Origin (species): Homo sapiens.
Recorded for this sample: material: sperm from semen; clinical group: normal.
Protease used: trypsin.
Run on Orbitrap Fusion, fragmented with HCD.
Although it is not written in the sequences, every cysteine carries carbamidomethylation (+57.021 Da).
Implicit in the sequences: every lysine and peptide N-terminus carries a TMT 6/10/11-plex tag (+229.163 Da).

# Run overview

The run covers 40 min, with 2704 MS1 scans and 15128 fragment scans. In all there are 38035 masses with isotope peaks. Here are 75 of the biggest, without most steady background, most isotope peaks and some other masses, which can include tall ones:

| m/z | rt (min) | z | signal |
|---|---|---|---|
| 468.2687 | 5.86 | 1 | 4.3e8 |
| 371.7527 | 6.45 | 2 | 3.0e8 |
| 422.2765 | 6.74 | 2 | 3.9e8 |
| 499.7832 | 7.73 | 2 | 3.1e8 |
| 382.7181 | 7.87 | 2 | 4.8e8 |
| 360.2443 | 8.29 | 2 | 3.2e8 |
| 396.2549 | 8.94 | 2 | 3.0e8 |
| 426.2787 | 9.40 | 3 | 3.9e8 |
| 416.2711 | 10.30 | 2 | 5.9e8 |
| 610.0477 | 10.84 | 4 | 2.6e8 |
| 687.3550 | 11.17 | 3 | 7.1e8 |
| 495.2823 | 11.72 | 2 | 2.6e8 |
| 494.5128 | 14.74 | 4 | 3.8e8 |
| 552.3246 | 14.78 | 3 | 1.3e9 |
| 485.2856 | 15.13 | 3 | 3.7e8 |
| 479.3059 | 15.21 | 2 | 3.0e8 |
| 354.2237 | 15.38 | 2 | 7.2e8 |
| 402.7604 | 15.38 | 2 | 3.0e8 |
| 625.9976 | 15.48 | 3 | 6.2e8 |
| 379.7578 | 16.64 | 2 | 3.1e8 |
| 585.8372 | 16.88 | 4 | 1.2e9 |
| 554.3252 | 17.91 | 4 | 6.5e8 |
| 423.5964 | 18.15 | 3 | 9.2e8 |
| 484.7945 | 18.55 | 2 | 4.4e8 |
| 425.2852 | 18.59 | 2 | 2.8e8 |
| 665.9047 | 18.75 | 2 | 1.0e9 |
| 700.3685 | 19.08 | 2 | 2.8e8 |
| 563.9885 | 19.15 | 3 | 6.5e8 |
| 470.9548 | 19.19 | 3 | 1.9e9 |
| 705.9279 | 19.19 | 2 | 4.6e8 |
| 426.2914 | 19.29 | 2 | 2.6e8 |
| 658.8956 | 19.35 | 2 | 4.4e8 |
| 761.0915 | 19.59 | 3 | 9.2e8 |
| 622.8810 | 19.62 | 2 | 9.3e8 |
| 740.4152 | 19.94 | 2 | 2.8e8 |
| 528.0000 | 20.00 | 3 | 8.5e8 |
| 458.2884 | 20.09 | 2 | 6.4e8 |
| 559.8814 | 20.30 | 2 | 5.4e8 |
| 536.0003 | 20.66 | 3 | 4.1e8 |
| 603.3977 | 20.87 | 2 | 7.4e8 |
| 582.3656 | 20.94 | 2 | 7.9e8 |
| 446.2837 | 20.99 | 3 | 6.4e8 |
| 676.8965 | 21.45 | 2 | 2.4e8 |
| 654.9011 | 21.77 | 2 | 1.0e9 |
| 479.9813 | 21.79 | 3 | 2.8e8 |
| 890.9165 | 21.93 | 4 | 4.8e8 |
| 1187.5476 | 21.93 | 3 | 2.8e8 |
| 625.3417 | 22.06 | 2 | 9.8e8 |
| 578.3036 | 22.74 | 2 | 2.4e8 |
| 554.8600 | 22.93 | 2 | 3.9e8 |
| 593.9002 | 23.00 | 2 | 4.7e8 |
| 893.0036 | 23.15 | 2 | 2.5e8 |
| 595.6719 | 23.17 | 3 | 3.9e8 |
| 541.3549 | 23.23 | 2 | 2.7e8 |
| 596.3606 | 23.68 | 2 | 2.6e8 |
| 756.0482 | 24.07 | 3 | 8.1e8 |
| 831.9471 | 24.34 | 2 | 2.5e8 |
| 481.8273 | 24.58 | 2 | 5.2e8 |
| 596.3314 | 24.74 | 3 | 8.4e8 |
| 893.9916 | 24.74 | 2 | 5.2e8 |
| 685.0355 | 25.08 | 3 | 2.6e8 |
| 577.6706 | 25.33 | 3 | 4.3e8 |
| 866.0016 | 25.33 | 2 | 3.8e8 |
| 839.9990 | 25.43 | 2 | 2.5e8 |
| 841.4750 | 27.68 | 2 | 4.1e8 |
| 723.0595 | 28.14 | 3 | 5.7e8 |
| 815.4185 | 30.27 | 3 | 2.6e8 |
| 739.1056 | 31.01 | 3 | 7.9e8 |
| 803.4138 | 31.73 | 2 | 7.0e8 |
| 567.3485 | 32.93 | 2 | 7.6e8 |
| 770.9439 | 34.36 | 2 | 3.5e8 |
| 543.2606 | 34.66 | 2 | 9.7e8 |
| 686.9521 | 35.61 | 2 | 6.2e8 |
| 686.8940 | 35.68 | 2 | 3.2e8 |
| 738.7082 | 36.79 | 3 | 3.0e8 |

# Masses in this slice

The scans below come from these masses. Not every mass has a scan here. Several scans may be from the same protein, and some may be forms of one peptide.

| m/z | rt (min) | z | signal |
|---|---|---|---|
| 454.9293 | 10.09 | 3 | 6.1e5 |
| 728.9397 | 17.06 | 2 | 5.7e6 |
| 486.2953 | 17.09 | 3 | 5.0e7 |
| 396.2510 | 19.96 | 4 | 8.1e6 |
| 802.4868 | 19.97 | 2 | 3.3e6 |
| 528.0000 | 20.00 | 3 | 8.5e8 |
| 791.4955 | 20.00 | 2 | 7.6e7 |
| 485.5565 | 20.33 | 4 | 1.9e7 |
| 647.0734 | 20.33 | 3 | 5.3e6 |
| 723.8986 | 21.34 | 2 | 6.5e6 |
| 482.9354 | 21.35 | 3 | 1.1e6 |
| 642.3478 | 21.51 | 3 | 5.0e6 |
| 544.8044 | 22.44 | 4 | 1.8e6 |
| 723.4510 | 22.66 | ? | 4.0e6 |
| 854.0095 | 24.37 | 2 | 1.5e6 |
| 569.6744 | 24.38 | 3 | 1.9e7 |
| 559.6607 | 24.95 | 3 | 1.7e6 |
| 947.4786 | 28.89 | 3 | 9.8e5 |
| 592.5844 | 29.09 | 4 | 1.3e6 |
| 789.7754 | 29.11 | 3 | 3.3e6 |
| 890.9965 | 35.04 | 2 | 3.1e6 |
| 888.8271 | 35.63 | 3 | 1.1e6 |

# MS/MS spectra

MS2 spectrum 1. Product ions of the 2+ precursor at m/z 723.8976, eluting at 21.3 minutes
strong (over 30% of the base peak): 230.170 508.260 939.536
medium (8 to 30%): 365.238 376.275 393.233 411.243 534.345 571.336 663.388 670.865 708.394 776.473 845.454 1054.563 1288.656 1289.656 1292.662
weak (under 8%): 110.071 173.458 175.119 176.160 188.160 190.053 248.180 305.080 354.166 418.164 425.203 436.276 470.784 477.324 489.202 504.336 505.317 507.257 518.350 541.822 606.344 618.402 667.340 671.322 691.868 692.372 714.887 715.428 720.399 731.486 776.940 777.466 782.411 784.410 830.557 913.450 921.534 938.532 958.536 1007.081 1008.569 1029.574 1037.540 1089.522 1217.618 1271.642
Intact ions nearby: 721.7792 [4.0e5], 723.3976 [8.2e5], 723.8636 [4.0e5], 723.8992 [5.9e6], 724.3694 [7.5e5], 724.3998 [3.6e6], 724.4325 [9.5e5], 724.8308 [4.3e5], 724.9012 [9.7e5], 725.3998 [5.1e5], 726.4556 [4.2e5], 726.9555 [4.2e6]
Sequence: YN[+0.9840]YIEGTK 99%
Assignments: 376.275 -> y1 +K; 477.324 -> y2 +T; 534.345 -> y3 +G; 663.388 -> y4 +E; 776.473 -> y5 +I; 939.536 -> y6 +Y; 1054.563 -> y7 +N[+0.9840]; 393.233 -> b1 +Y; 508.260 -> b2 +N[+0.9840]; 671.322 -> b3 +Y; 784.410 -> b4 +I; 913.450 -> b5 +E; 1037.540 -> y7-NH3; 365.238 -> a1; 714.887 -> parent-H2O²⁺; 230.170 -> cleaved tag

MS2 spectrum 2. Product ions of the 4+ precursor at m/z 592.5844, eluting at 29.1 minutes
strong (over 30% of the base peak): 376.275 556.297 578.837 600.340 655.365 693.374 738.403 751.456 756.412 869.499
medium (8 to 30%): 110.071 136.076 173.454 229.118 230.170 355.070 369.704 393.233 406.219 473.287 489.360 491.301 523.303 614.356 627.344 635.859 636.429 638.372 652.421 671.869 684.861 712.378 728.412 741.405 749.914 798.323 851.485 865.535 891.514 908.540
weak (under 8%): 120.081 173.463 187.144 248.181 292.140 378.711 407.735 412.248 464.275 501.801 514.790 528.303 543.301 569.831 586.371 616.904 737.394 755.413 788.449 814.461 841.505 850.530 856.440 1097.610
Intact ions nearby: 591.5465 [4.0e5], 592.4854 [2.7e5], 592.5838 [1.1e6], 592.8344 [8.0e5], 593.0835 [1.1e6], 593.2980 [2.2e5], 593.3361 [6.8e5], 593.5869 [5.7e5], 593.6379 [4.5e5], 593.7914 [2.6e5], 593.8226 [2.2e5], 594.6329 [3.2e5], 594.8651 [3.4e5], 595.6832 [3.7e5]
Sequence: YYVTIIDAPGHR[+0.9840]DFIK 90%
Assignments: 376.275 -> y1 +K; 489.360 -> y2 +I; 636.429 -> y3 +F; 751.456 -> y4 +D; 908.540 -> y5 +R[+0.9840]; 523.303 -> y6²⁺ +H; 600.340 -> y8²⁺ +PG; 635.859 -> y9²⁺ +A; 693.374 -> y10²⁺ +D; 749.914 -> y11²⁺ +I; 393.233 -> b1 +Y; 556.297 -> b2 +Y; 655.365 -> b3 +V; 756.412 -> b4 +T; 869.499 -> b5 +I; 1097.610 -> b7 +ID; 891.514 -> y5-NH3; 514.790 -> y6-NH3²⁺; 543.301 -> y7-NH3²⁺; 627.344 -> y9-NH3²⁺; 684.861 -> y10-NH3²⁺; 741.405 -> y11-NH3²⁺; 738.403 -> b4-H2O; 851.485 -> b5-H2O; 528.303 -> a2; 841.505 -> a5; 229.118 -> internal-ID; 292.140 -> internal-PGH; 110.071 -> imm H; 120.081 -> imm F; 136.076 -> imm Y; 230.170 -> cleaved tag

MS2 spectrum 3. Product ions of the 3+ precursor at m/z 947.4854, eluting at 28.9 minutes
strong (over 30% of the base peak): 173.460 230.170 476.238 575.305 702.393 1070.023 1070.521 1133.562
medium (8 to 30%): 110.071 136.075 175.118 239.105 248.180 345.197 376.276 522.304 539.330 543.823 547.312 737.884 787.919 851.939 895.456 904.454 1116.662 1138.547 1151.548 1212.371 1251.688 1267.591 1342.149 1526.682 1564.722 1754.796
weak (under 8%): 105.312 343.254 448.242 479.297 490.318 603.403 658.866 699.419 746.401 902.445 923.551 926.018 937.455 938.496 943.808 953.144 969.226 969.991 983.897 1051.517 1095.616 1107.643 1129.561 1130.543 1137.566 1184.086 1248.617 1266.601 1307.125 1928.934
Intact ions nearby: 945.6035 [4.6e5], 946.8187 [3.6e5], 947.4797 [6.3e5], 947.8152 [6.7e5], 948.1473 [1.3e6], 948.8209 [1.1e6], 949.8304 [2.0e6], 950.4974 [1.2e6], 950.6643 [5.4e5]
Sequence: DMVPGKPMCVESFSDYPPLGR 90%
Assignments: 175.118 -> y1 +R; 539.330 -> y5; 702.393 -> y6 +Y; 904.454 -> y8 +SD; 1051.517 -> y9 +F; 1138.547 -> y10 +S; 1267.591 -> y11 +E; 1526.682 -> y13 +CV; 1754.796 -> y15 +PM; 1133.562 -> y18²⁺ +PGK; 345.197 -> b1 +D; 476.238 -> b2 +M; 575.305 -> b3 +V; 543.823 -> b6²⁺ +PGK; 737.884 -> b9²⁺ +PMC; 851.939 -> b11²⁺ +VE; 895.456 -> b12²⁺ +S; 1070.023 -> b15²⁺ +FSD; 1151.548 -> b16²⁺ +Y; 1248.617 -> b18²⁺ +PP; 522.304 -> y5-NH3; 448.242 -> a2; 547.312 -> a3; 136.075 -> imm Y; 230.170 -> cleaved tag; 1070.521 -> b15²⁺ iso1

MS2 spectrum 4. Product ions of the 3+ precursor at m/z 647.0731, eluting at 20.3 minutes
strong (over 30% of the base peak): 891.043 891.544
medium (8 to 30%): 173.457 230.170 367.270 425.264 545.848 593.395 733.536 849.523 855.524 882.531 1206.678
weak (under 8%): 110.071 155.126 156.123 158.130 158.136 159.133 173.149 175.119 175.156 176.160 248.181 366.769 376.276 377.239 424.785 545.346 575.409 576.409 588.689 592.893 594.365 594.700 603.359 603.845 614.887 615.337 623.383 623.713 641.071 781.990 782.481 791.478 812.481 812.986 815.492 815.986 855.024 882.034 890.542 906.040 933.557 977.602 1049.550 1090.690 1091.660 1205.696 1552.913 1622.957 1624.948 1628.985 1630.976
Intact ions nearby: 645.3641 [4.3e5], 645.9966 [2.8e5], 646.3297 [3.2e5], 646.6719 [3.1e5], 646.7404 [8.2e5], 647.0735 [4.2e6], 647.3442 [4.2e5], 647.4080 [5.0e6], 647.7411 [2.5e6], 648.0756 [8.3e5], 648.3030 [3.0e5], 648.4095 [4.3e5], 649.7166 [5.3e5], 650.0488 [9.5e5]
Sequence: FKDLEDKK 99%
Assignments: 376.276 -> y1 +K; 733.536 -> y2 +K; 367.270 -> y2²⁺; 424.785 -> y3²⁺ +D; 977.602 -> y4 +E; 1090.690 -> y5 +L; 545.848 -> y5²⁺; 603.359 -> y6²⁺ +D; 781.990 -> y7²⁺ +K; 377.239 -> b1 +F; 849.523 -> b3 +KD; 425.264 -> b3²⁺; 1091.660 -> b5 +LE; 1206.678 -> b6 +D; 603.845 -> b6²⁺; 641.071 -> parent-H2O³⁺; 230.170 -> cleaved tag

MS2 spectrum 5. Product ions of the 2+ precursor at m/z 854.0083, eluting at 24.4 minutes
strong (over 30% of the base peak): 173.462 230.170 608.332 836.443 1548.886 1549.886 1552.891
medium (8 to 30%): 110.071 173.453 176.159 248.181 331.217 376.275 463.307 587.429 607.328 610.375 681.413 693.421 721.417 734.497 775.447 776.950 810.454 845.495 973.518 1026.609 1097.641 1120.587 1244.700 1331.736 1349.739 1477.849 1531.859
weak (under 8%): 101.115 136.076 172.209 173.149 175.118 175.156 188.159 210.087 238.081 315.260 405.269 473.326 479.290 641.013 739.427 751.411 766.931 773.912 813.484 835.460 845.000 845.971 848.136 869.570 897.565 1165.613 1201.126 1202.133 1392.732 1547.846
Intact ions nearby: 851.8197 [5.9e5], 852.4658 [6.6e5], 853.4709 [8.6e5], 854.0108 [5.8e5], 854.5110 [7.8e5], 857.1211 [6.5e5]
Sequence: KFYEAFSK 99%
Assignments: 376.275 -> y1 +K; 463.307 -> y2 +S; 610.375 -> y3 +F; 681.413 -> y4 +A; 810.454 -> y5 +E; 973.518 -> y6 +Y; 1120.587 -> y7 +F; 587.429 -> b1 +K; 734.497 -> b2 +F; 897.565 -> b3 +Y; 1026.609 -> b4 +E; 1097.641 -> b5 +A; 1244.700 -> b6 +F; 1331.736 -> b7 +S; 869.570 -> a3; 845.000 -> parent-H2O²⁺; 845.495 -> parent-NH3²⁺; 136.076 -> imm Y; 230.170 -> cleaved tag

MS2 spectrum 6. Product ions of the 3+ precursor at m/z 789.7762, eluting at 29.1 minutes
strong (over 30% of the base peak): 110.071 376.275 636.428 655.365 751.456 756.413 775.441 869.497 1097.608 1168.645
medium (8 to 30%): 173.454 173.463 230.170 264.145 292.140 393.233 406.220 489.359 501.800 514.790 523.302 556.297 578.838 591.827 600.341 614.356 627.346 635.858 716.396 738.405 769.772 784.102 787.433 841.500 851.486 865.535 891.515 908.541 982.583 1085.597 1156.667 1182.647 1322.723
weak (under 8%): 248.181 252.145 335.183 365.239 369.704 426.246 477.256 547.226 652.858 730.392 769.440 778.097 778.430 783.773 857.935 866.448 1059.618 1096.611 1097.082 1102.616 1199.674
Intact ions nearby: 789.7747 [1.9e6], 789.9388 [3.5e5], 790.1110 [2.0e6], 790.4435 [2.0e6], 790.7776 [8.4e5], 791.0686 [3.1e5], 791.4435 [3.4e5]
The same neutral mass as scan 2, at another charge and at about the same time. Recurring here: scan 2's y1, y2, y3, y4, y5, y6²⁺, y8²⁺ and y9²⁺.
Sequence: YYVTIIDAPGHR[+0.9840]DFIK 90%
Assignments: 376.275 -> y1 +K; 489.359 -> y2 +I; 636.428 -> y3 +F; 751.456 -> y4 +D; 908.541 -> y5 +R[+0.9840]; 523.302 -> y6²⁺ +H; 1102.616 -> y7 +G; 1199.674 -> y8 +P; 600.341 -> y8²⁺; 635.858 -> y9²⁺ +A; 393.233 -> b1 +Y; 556.297 -> b2 +Y; 655.365 -> b3 +V; 756.413 -> b4 +T; 869.497 -> b5 +I; 982.583 -> b6 +I; 1097.608 -> b7 +D; 1168.645 -> b8 +A; 1322.723 -> b10 +PG; 730.392 -> b11²⁺ +H; 866.448 -> b13²⁺ +R[+0.9840]D; 891.515 -> y5-NH3; 514.790 -> y6-NH3²⁺; 1085.597 -> y7-NH3; 1182.647 -> y8-NH3; 591.827 -> y8-NH3²⁺; 627.346 -> y9-NH3²⁺; 738.405 -> b4-H2O; 851.486 -> b5-H2O; 857.935 -> b13-NH3²⁺; 365.239 -> a1; 841.500 -> a5; 783.773 -> parent-H2O³⁺; 784.102 -> parent-NH3³⁺; 292.140 -> internal-PGH; 110.071 -> imm H; 230.170 -> cleaved tag

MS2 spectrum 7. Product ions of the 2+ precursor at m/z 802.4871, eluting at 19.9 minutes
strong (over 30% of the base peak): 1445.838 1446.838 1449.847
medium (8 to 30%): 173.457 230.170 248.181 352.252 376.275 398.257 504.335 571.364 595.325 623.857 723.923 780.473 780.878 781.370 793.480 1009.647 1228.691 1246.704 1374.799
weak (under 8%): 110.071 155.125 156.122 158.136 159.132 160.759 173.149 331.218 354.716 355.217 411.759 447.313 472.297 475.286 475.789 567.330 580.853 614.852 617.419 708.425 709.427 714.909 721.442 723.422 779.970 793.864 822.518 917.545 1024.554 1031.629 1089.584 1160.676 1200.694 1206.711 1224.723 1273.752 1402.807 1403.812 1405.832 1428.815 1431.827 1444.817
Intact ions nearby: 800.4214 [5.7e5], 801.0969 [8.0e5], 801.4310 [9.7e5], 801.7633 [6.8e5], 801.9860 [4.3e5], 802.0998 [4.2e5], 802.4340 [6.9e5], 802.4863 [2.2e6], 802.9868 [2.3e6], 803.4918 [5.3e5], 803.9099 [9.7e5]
Sequence: TIEKFEK, carrying a sodium ion in place of a proton (+21.982 Da) at an undetermined site 40%
Assignments: 376.275 -> y1 +K; 1031.629 -> y4 +KFE[+21.9819]; 1160.676 -> y5 +E; 1273.752 -> y6 +I; 331.218 -> b1 +T; 1228.691 -> b6; 614.852 -> b6²⁺; 1200.694 -> a6; 793.480 -> parent-H2O²⁺; 230.170 -> cleaved tag

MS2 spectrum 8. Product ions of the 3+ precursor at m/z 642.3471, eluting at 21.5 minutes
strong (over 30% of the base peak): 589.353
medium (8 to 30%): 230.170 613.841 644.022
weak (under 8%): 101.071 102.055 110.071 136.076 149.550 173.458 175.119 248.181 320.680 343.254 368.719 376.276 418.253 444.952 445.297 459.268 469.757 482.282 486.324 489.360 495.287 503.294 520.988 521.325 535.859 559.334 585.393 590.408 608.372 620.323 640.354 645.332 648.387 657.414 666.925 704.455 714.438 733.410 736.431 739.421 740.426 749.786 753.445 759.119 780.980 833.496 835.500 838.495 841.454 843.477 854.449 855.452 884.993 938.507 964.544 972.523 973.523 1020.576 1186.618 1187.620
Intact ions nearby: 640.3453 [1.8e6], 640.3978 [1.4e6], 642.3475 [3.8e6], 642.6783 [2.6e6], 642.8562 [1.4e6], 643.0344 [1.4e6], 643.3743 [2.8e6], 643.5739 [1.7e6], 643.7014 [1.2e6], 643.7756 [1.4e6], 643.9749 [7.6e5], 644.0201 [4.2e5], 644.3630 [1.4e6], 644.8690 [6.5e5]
Sequence: LVTGGGEEVDVHSLGAR 90%
Assignments: 175.119 -> y1 +R; 503.294 -> y5; 640.354 -> y6 +H; 320.680 -> y6²⁺; 739.421 -> y7 +V; 854.449 -> y8 +D; 343.254 -> b1 +L; 657.414 -> b5; 714.438 -> b6 +G; 843.477 -> b7 +E; 972.523 -> b8 +E; 1186.618 -> b10 +VD; 102.055 -> imm E; 110.071 -> imm H; 230.170 -> cleaved tag

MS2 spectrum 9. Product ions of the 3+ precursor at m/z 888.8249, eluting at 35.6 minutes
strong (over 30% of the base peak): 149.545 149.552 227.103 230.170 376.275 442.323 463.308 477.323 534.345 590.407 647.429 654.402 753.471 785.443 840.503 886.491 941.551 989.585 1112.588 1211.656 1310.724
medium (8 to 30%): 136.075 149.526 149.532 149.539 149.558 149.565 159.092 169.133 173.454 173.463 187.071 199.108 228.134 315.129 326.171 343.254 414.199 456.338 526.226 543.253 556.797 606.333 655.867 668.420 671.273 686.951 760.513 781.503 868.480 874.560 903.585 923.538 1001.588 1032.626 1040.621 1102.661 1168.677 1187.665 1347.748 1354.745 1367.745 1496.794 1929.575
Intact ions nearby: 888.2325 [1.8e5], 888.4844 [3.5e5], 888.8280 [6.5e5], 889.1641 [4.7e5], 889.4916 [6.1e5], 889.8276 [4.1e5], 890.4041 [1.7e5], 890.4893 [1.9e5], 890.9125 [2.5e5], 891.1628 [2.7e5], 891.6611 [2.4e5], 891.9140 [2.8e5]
Sequence: LVPN[+0.9840]MTPEVVGEQVTSYLTK 98%
Assignments: 376.275 -> y1 +K; 477.323 -> y2 +T; 590.407 -> y3 +L; 753.471 -> y4 +Y; 840.503 -> y5 +S; 941.551 -> y6 +T; 1040.621 -> y7 +V; 1168.677 -> y8 +Q; 1354.745 -> y10 +GE; 343.254 -> b1 +L; 442.323 -> b2 +V; 654.402 -> b4 +PN[+0.9840]; 785.443 -> b5 +M; 886.491 -> b6 +T; 1112.588 -> b8 +PE; 1211.656 -> b9 +V; 1310.724 -> b10 +V; 1367.745 -> b11 +G; 1496.794 -> b12 +E; 923.538 -> y6-H2O; 868.480 -> b6-H2O; 187.071 -> internal-GE; 199.108 -> internal-TP; 227.103 -> internal-PE; 228.134 -> internal-QV; 315.129 -> internal-GEQ; 326.171 -> internal-PEV; 414.199 -> internal-VGEQ; 671.273 -> internal-PN[+0.9840]MTPE; 136.075 -> imm Y; 230.170 -> cleaved tag

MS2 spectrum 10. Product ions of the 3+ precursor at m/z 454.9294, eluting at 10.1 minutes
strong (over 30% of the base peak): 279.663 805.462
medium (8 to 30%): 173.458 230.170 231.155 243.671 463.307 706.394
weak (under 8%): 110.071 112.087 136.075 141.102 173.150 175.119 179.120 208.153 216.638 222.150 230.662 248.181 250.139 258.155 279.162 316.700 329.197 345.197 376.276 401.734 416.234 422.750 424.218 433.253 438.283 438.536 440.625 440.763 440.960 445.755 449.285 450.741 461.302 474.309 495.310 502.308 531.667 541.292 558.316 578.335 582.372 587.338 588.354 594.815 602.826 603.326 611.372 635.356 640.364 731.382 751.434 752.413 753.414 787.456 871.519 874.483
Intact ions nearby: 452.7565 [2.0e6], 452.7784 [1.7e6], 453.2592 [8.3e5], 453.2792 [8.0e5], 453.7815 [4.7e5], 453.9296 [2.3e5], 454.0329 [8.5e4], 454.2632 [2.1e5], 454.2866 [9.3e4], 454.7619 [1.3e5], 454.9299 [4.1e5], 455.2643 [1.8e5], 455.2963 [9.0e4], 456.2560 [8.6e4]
Sequence: RGN[+0.9840]VAGDSK 98%
Assignments: 376.276 -> y1 +K; 463.307 -> y2 +S; 578.335 -> y3 +D; 635.356 -> y4 +G; 706.394 -> y5 +A; 805.462 -> y6 +V; 222.150 -> b2²⁺ +RG; 558.316 -> b3 +N[+0.9840]; 279.663 -> b3²⁺; 329.197 -> b4²⁺ +V; 450.741 -> b7²⁺ +AGD; 787.456 -> y6-H2O; 541.292 -> b3-NH3; 640.364 -> b4-NH3; 112.087 -> imm R-NH3; 230.170 -> cleaved tag

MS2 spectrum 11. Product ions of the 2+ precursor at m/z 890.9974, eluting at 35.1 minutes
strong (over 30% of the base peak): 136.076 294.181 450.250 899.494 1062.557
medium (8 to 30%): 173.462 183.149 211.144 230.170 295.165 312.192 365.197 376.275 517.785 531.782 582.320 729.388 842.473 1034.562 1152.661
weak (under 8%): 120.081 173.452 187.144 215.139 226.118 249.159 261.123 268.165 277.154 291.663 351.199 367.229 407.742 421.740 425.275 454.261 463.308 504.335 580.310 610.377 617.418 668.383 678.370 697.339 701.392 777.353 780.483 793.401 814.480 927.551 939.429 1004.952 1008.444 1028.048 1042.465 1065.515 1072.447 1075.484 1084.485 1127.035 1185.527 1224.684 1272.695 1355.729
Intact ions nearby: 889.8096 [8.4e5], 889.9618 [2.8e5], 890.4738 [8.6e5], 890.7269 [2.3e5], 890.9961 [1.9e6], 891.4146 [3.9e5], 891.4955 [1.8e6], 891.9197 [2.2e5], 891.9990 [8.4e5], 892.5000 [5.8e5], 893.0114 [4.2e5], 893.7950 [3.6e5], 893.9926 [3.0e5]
Sequence: HSQFIGYPITLYL 75%; else HSQFLGYPITLYL 25%
The sequence fits with Ile and with Leu.
Assignments for the first candidate: 295.165 -> y2 +YL; 367.229 -> b1 +H; 454.261 -> b2 +S; 582.320 -> b3 +Q; 729.388 -> b4 +F; 842.473 -> b5 +I; 899.494 -> b6 +G; 450.250 -> b6²⁺; 1062.557 -> b7 +Y; 531.782 -> b7²⁺; 580.310 -> b8²⁺ +P; 1272.695 -> b9 +I; 277.154 -> y2-H2O; 1355.729 -> b10-H2O; 678.370 -> b10-H2O²⁺; 701.392 -> a4; 814.480 -> a5; 1034.562 -> a7; 183.149 -> internal-PI-CO; 187.144 -> internal-IT-CO; 211.144 -> internal-PI; 215.139 -> internal-IT; 261.123 -> internal-YP; 294.181 -> internal-PIT-H2O; 312.192 -> internal-PIT; 425.275 -> internal-PITL; 120.081 -> imm F; 136.076 -> imm Y; 230.170 -> cleaved tag

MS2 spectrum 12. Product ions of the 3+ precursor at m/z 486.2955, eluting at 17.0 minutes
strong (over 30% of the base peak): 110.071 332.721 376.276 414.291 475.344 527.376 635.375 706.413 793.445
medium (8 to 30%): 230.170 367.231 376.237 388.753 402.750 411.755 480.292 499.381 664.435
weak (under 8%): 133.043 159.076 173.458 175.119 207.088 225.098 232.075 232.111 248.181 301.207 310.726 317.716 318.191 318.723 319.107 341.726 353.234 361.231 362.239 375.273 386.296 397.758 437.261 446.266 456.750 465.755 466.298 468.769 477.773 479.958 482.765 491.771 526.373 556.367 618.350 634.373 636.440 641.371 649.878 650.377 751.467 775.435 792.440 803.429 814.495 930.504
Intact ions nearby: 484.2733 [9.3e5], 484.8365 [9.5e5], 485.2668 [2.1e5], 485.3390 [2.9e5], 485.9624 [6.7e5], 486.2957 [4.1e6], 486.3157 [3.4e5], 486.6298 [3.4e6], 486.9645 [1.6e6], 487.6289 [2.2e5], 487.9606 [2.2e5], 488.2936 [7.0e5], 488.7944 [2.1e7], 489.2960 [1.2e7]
Sequence: ALIHSACVK 99%
Assignments: 376.276 -> y1 +K; 475.344 -> y2 +V; 635.375 -> y3 +C; 318.191 -> y3²⁺; 706.413 -> y4 +A; 793.445 -> y5 +S; 930.504 -> y6 +H; 465.755 -> y6²⁺; 301.207 -> b1 +A; 414.291 -> b2 +L; 527.376 -> b3 +I; 664.435 -> b4 +H; 332.721 -> b4²⁺; 751.467 -> b5 +S; 376.237 -> b5²⁺; 411.755 -> b6²⁺ +A; 491.771 -> b7²⁺ +C; 618.350 -> y3-NH3; 775.435 -> y5-H2O; 456.750 -> y6-H2O²⁺; 367.231 -> b5-H2O²⁺; 402.750 -> b6-H2O²⁺; 482.765 -> b7-H2O²⁺; 386.296 -> a2; 499.381 -> a3; 636.440 -> a4; 480.292 -> parent-H2O³⁺; 159.076 -> internal-SA; 207.088 -> internal-HS-H2O; 225.098 -> internal-HS; 232.075 -> internal-AC; 319.107 -> internal-SAC; 110.071 -> imm H; 133.043 -> imm C(cam); 230.170 -> cleaved tag

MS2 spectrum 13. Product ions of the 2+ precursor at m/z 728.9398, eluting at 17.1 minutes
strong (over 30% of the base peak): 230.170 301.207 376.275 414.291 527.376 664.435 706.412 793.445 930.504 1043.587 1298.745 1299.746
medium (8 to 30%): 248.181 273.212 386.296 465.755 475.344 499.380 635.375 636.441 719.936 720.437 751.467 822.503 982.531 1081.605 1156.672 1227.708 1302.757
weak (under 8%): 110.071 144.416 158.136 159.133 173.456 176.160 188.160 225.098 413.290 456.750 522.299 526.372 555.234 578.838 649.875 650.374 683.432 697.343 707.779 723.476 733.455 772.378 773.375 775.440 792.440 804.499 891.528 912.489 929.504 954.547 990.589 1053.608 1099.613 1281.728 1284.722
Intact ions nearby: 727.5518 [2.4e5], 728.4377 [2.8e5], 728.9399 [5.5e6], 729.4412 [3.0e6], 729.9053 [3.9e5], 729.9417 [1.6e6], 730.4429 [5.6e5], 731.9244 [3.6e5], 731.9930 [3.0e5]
The same neutral mass as scan 12, in a different charge state and at about the same time. Shared peaks include scan 12's b5, y1, y2, y3, y4, y5, y6 and y6²⁺.
Sequence: ALIHSACVK 99%
Assignments: 376.275 -> y1 +K; 475.344 -> y2 +V; 635.375 -> y3 +C; 706.412 -> y4 +A; 793.445 -> y5 +S; 930.504 -> y6 +H; 465.755 -> y6²⁺; 1043.587 -> y7 +I; 522.299 -> y7²⁺; 1156.672 -> y8 +L; 578.838 -> y8²⁺; 301.207 -> b1 +A; 414.291 -> b2 +L; 527.376 -> b3 +I; 664.435 -> b4 +H; 751.467 -> b5 +S; 822.503 -> b6 +A; 982.531 -> b7 +C; 1081.605 -> b8 +V; 775.440 -> y5-H2O; 912.489 -> y6-H2O; 456.750 -> y6-H2O²⁺; 733.455 -> b5-H2O; 804.499 -> b6-H2O; 273.212 -> a1; 386.296 -> a2; 499.380 -> a3; 636.441 -> a4; 723.476 -> a5; 1053.608 -> a8; 719.936 -> parent-H2O²⁺; 225.098 -> internal-HS; 110.071 -> imm H; 230.170 -> cleaved tag; 720.437 -> parent-H2O²⁺ iso1

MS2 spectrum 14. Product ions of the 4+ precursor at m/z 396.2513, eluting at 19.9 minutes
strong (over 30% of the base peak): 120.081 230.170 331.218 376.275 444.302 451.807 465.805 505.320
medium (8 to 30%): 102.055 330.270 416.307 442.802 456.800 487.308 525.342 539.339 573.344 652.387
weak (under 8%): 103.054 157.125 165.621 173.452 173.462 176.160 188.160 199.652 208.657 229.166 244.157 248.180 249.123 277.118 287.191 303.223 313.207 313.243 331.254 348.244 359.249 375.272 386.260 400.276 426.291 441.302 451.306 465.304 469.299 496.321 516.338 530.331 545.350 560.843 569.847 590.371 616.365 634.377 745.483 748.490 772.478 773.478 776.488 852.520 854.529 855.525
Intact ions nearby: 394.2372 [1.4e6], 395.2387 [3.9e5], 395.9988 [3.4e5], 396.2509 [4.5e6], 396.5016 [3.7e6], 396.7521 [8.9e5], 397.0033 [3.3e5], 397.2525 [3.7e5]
Sequence: TIEKFEK 99%
Assignments: 376.275 -> y1 +K; 505.320 -> y2 +E; 652.387 -> y3 +F; 569.847 -> y5²⁺ +EK; 331.218 -> b1 +T; 444.302 -> b2 +I; 573.344 -> b3 +E; 465.805 -> b4²⁺ +K; 539.339 -> b5²⁺ +F; 359.249 -> y1-NH3; 487.308 -> y2-H2O; 244.157 -> y2-H2O²⁺; 634.377 -> y3-H2O; 496.321 -> y4-H2O²⁺; 560.843 -> y5-H2O²⁺; 426.291 -> b2-H2O; 456.800 -> b4-H2O²⁺; 530.331 -> b5-H2O²⁺; 303.223 -> a1; 416.307 -> a2; 545.350 -> a3; 249.123 -> internal-FE-CO; 277.118 -> internal-FE; 102.055 -> imm E; 120.081 -> imm F; 230.170 -> cleaved tag

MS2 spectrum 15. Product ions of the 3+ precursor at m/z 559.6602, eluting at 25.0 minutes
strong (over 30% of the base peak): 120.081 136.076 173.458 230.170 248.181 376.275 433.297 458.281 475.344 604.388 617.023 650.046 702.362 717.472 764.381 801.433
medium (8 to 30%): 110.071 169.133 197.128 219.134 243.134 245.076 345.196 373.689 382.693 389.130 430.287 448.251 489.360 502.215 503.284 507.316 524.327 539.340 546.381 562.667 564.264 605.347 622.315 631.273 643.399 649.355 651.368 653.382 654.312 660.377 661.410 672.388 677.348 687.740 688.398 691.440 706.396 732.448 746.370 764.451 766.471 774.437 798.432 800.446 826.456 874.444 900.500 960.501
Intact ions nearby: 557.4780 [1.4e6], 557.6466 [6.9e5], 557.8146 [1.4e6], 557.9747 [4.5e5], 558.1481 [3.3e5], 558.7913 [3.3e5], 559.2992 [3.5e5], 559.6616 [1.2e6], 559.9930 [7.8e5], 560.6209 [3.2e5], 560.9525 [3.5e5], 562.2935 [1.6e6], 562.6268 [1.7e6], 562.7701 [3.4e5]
Sequence: SCSISPVLEVK 99%
Assignments: 376.275 -> y1 +K; 475.344 -> y2 +V; 604.388 -> y3 +E; 717.472 -> y4 +L; 564.264 -> b3 +SCS; 677.348 -> b4 +I; 764.381 -> b5 +S; 960.501 -> b7 +PV; 746.370 -> b5-H2O; 649.355 -> a4; 230.170 -> cleaved tag

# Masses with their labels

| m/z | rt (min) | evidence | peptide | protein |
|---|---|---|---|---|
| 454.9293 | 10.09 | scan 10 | RGN[+0.9840]VAGDSK | EEF1A1 (or a close relative) |
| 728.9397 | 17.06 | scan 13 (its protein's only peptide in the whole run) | ALIHSACVK | CRYZ (rests on one peptide) |
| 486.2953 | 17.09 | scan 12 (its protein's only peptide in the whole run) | ALIHSACVK | CRYZ (rests on one peptide) |
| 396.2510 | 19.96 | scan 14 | TIEKFEK | EEF1A1 (or a close relative) |
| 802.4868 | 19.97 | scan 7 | TIEKFEK with a sodium ion in place of a proton (+21.982 Da) (unlocalised) (only a guess) | EEF1A1 (or a close relative), if the peptide is right |
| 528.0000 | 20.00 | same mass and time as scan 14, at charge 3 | TIEKFEK | EEF1A1 (or a close relative) |
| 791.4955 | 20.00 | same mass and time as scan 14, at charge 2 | TIEKFEK | EEF1A1 (or a close relative) |
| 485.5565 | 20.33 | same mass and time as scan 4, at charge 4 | FKDLEDKK | USP14 |
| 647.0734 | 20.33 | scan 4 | FKDLEDKK | USP14 |
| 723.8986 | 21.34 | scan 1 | YN[+0.9840]YIEGTK | CNDP2 |
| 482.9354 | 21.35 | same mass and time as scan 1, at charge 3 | YN[+0.9840]YIEGTK | CNDP2 |
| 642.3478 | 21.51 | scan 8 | LVTGGGEEVDVHSLGAR | NXN |
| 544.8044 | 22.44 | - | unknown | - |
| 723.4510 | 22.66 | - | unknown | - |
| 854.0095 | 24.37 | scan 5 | KFYEAFSK | HSP90AB1 |
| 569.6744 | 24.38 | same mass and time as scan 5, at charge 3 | KFYEAFSK | HSP90AB1 |
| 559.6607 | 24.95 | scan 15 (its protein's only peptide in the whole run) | SCSISPVLEVK | SH3BP4 (rests on one peptide) |
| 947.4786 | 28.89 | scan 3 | DMVPGKPMCVESFSDYPPLGR | EEF1A1 (or a close relative) |
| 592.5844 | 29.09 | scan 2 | YYVTIIDAPGHR[+0.9840]DFIK | EEF1A1 (or a close relative) |
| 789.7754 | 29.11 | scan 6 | YYVTIIDAPGHR[+0.9840]DFIK | EEF1A1 (or a close relative) |
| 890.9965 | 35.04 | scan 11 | HSQFIGYPITLYL (I or L uncertain) | HSP90AB1 (or a close relative) |
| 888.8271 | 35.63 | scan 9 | LVPN[+0.9840]MTPEVVGEQVTSYLTK | CNDP2 |

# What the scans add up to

- Scans 1 and 9: 2 peptides of Cytosolic non-specific dipeptidase (CNDP2, Q96KP4). These scans cover residues 344-363 and 454-461 of its 475 residues.
- Scans 2, 3, 6, 10 and 14: 4 peptides of Elongation factor 1-alpha 1 (EEF1A1, P68104). These scans cover residues 38-44, 85-100, 322-330 and 403-423 of its 462 residues. Each could also come from a close relative. Scan 7 may belong here too.
- Scans 5 and 11: 2 peptides of Heat shock protein HSP 90-beta (HSP90AB1, P08238). These scans cover residues 205-217 and 428-435 of its 724 residues. 1 of the peptides could also come from a close relative.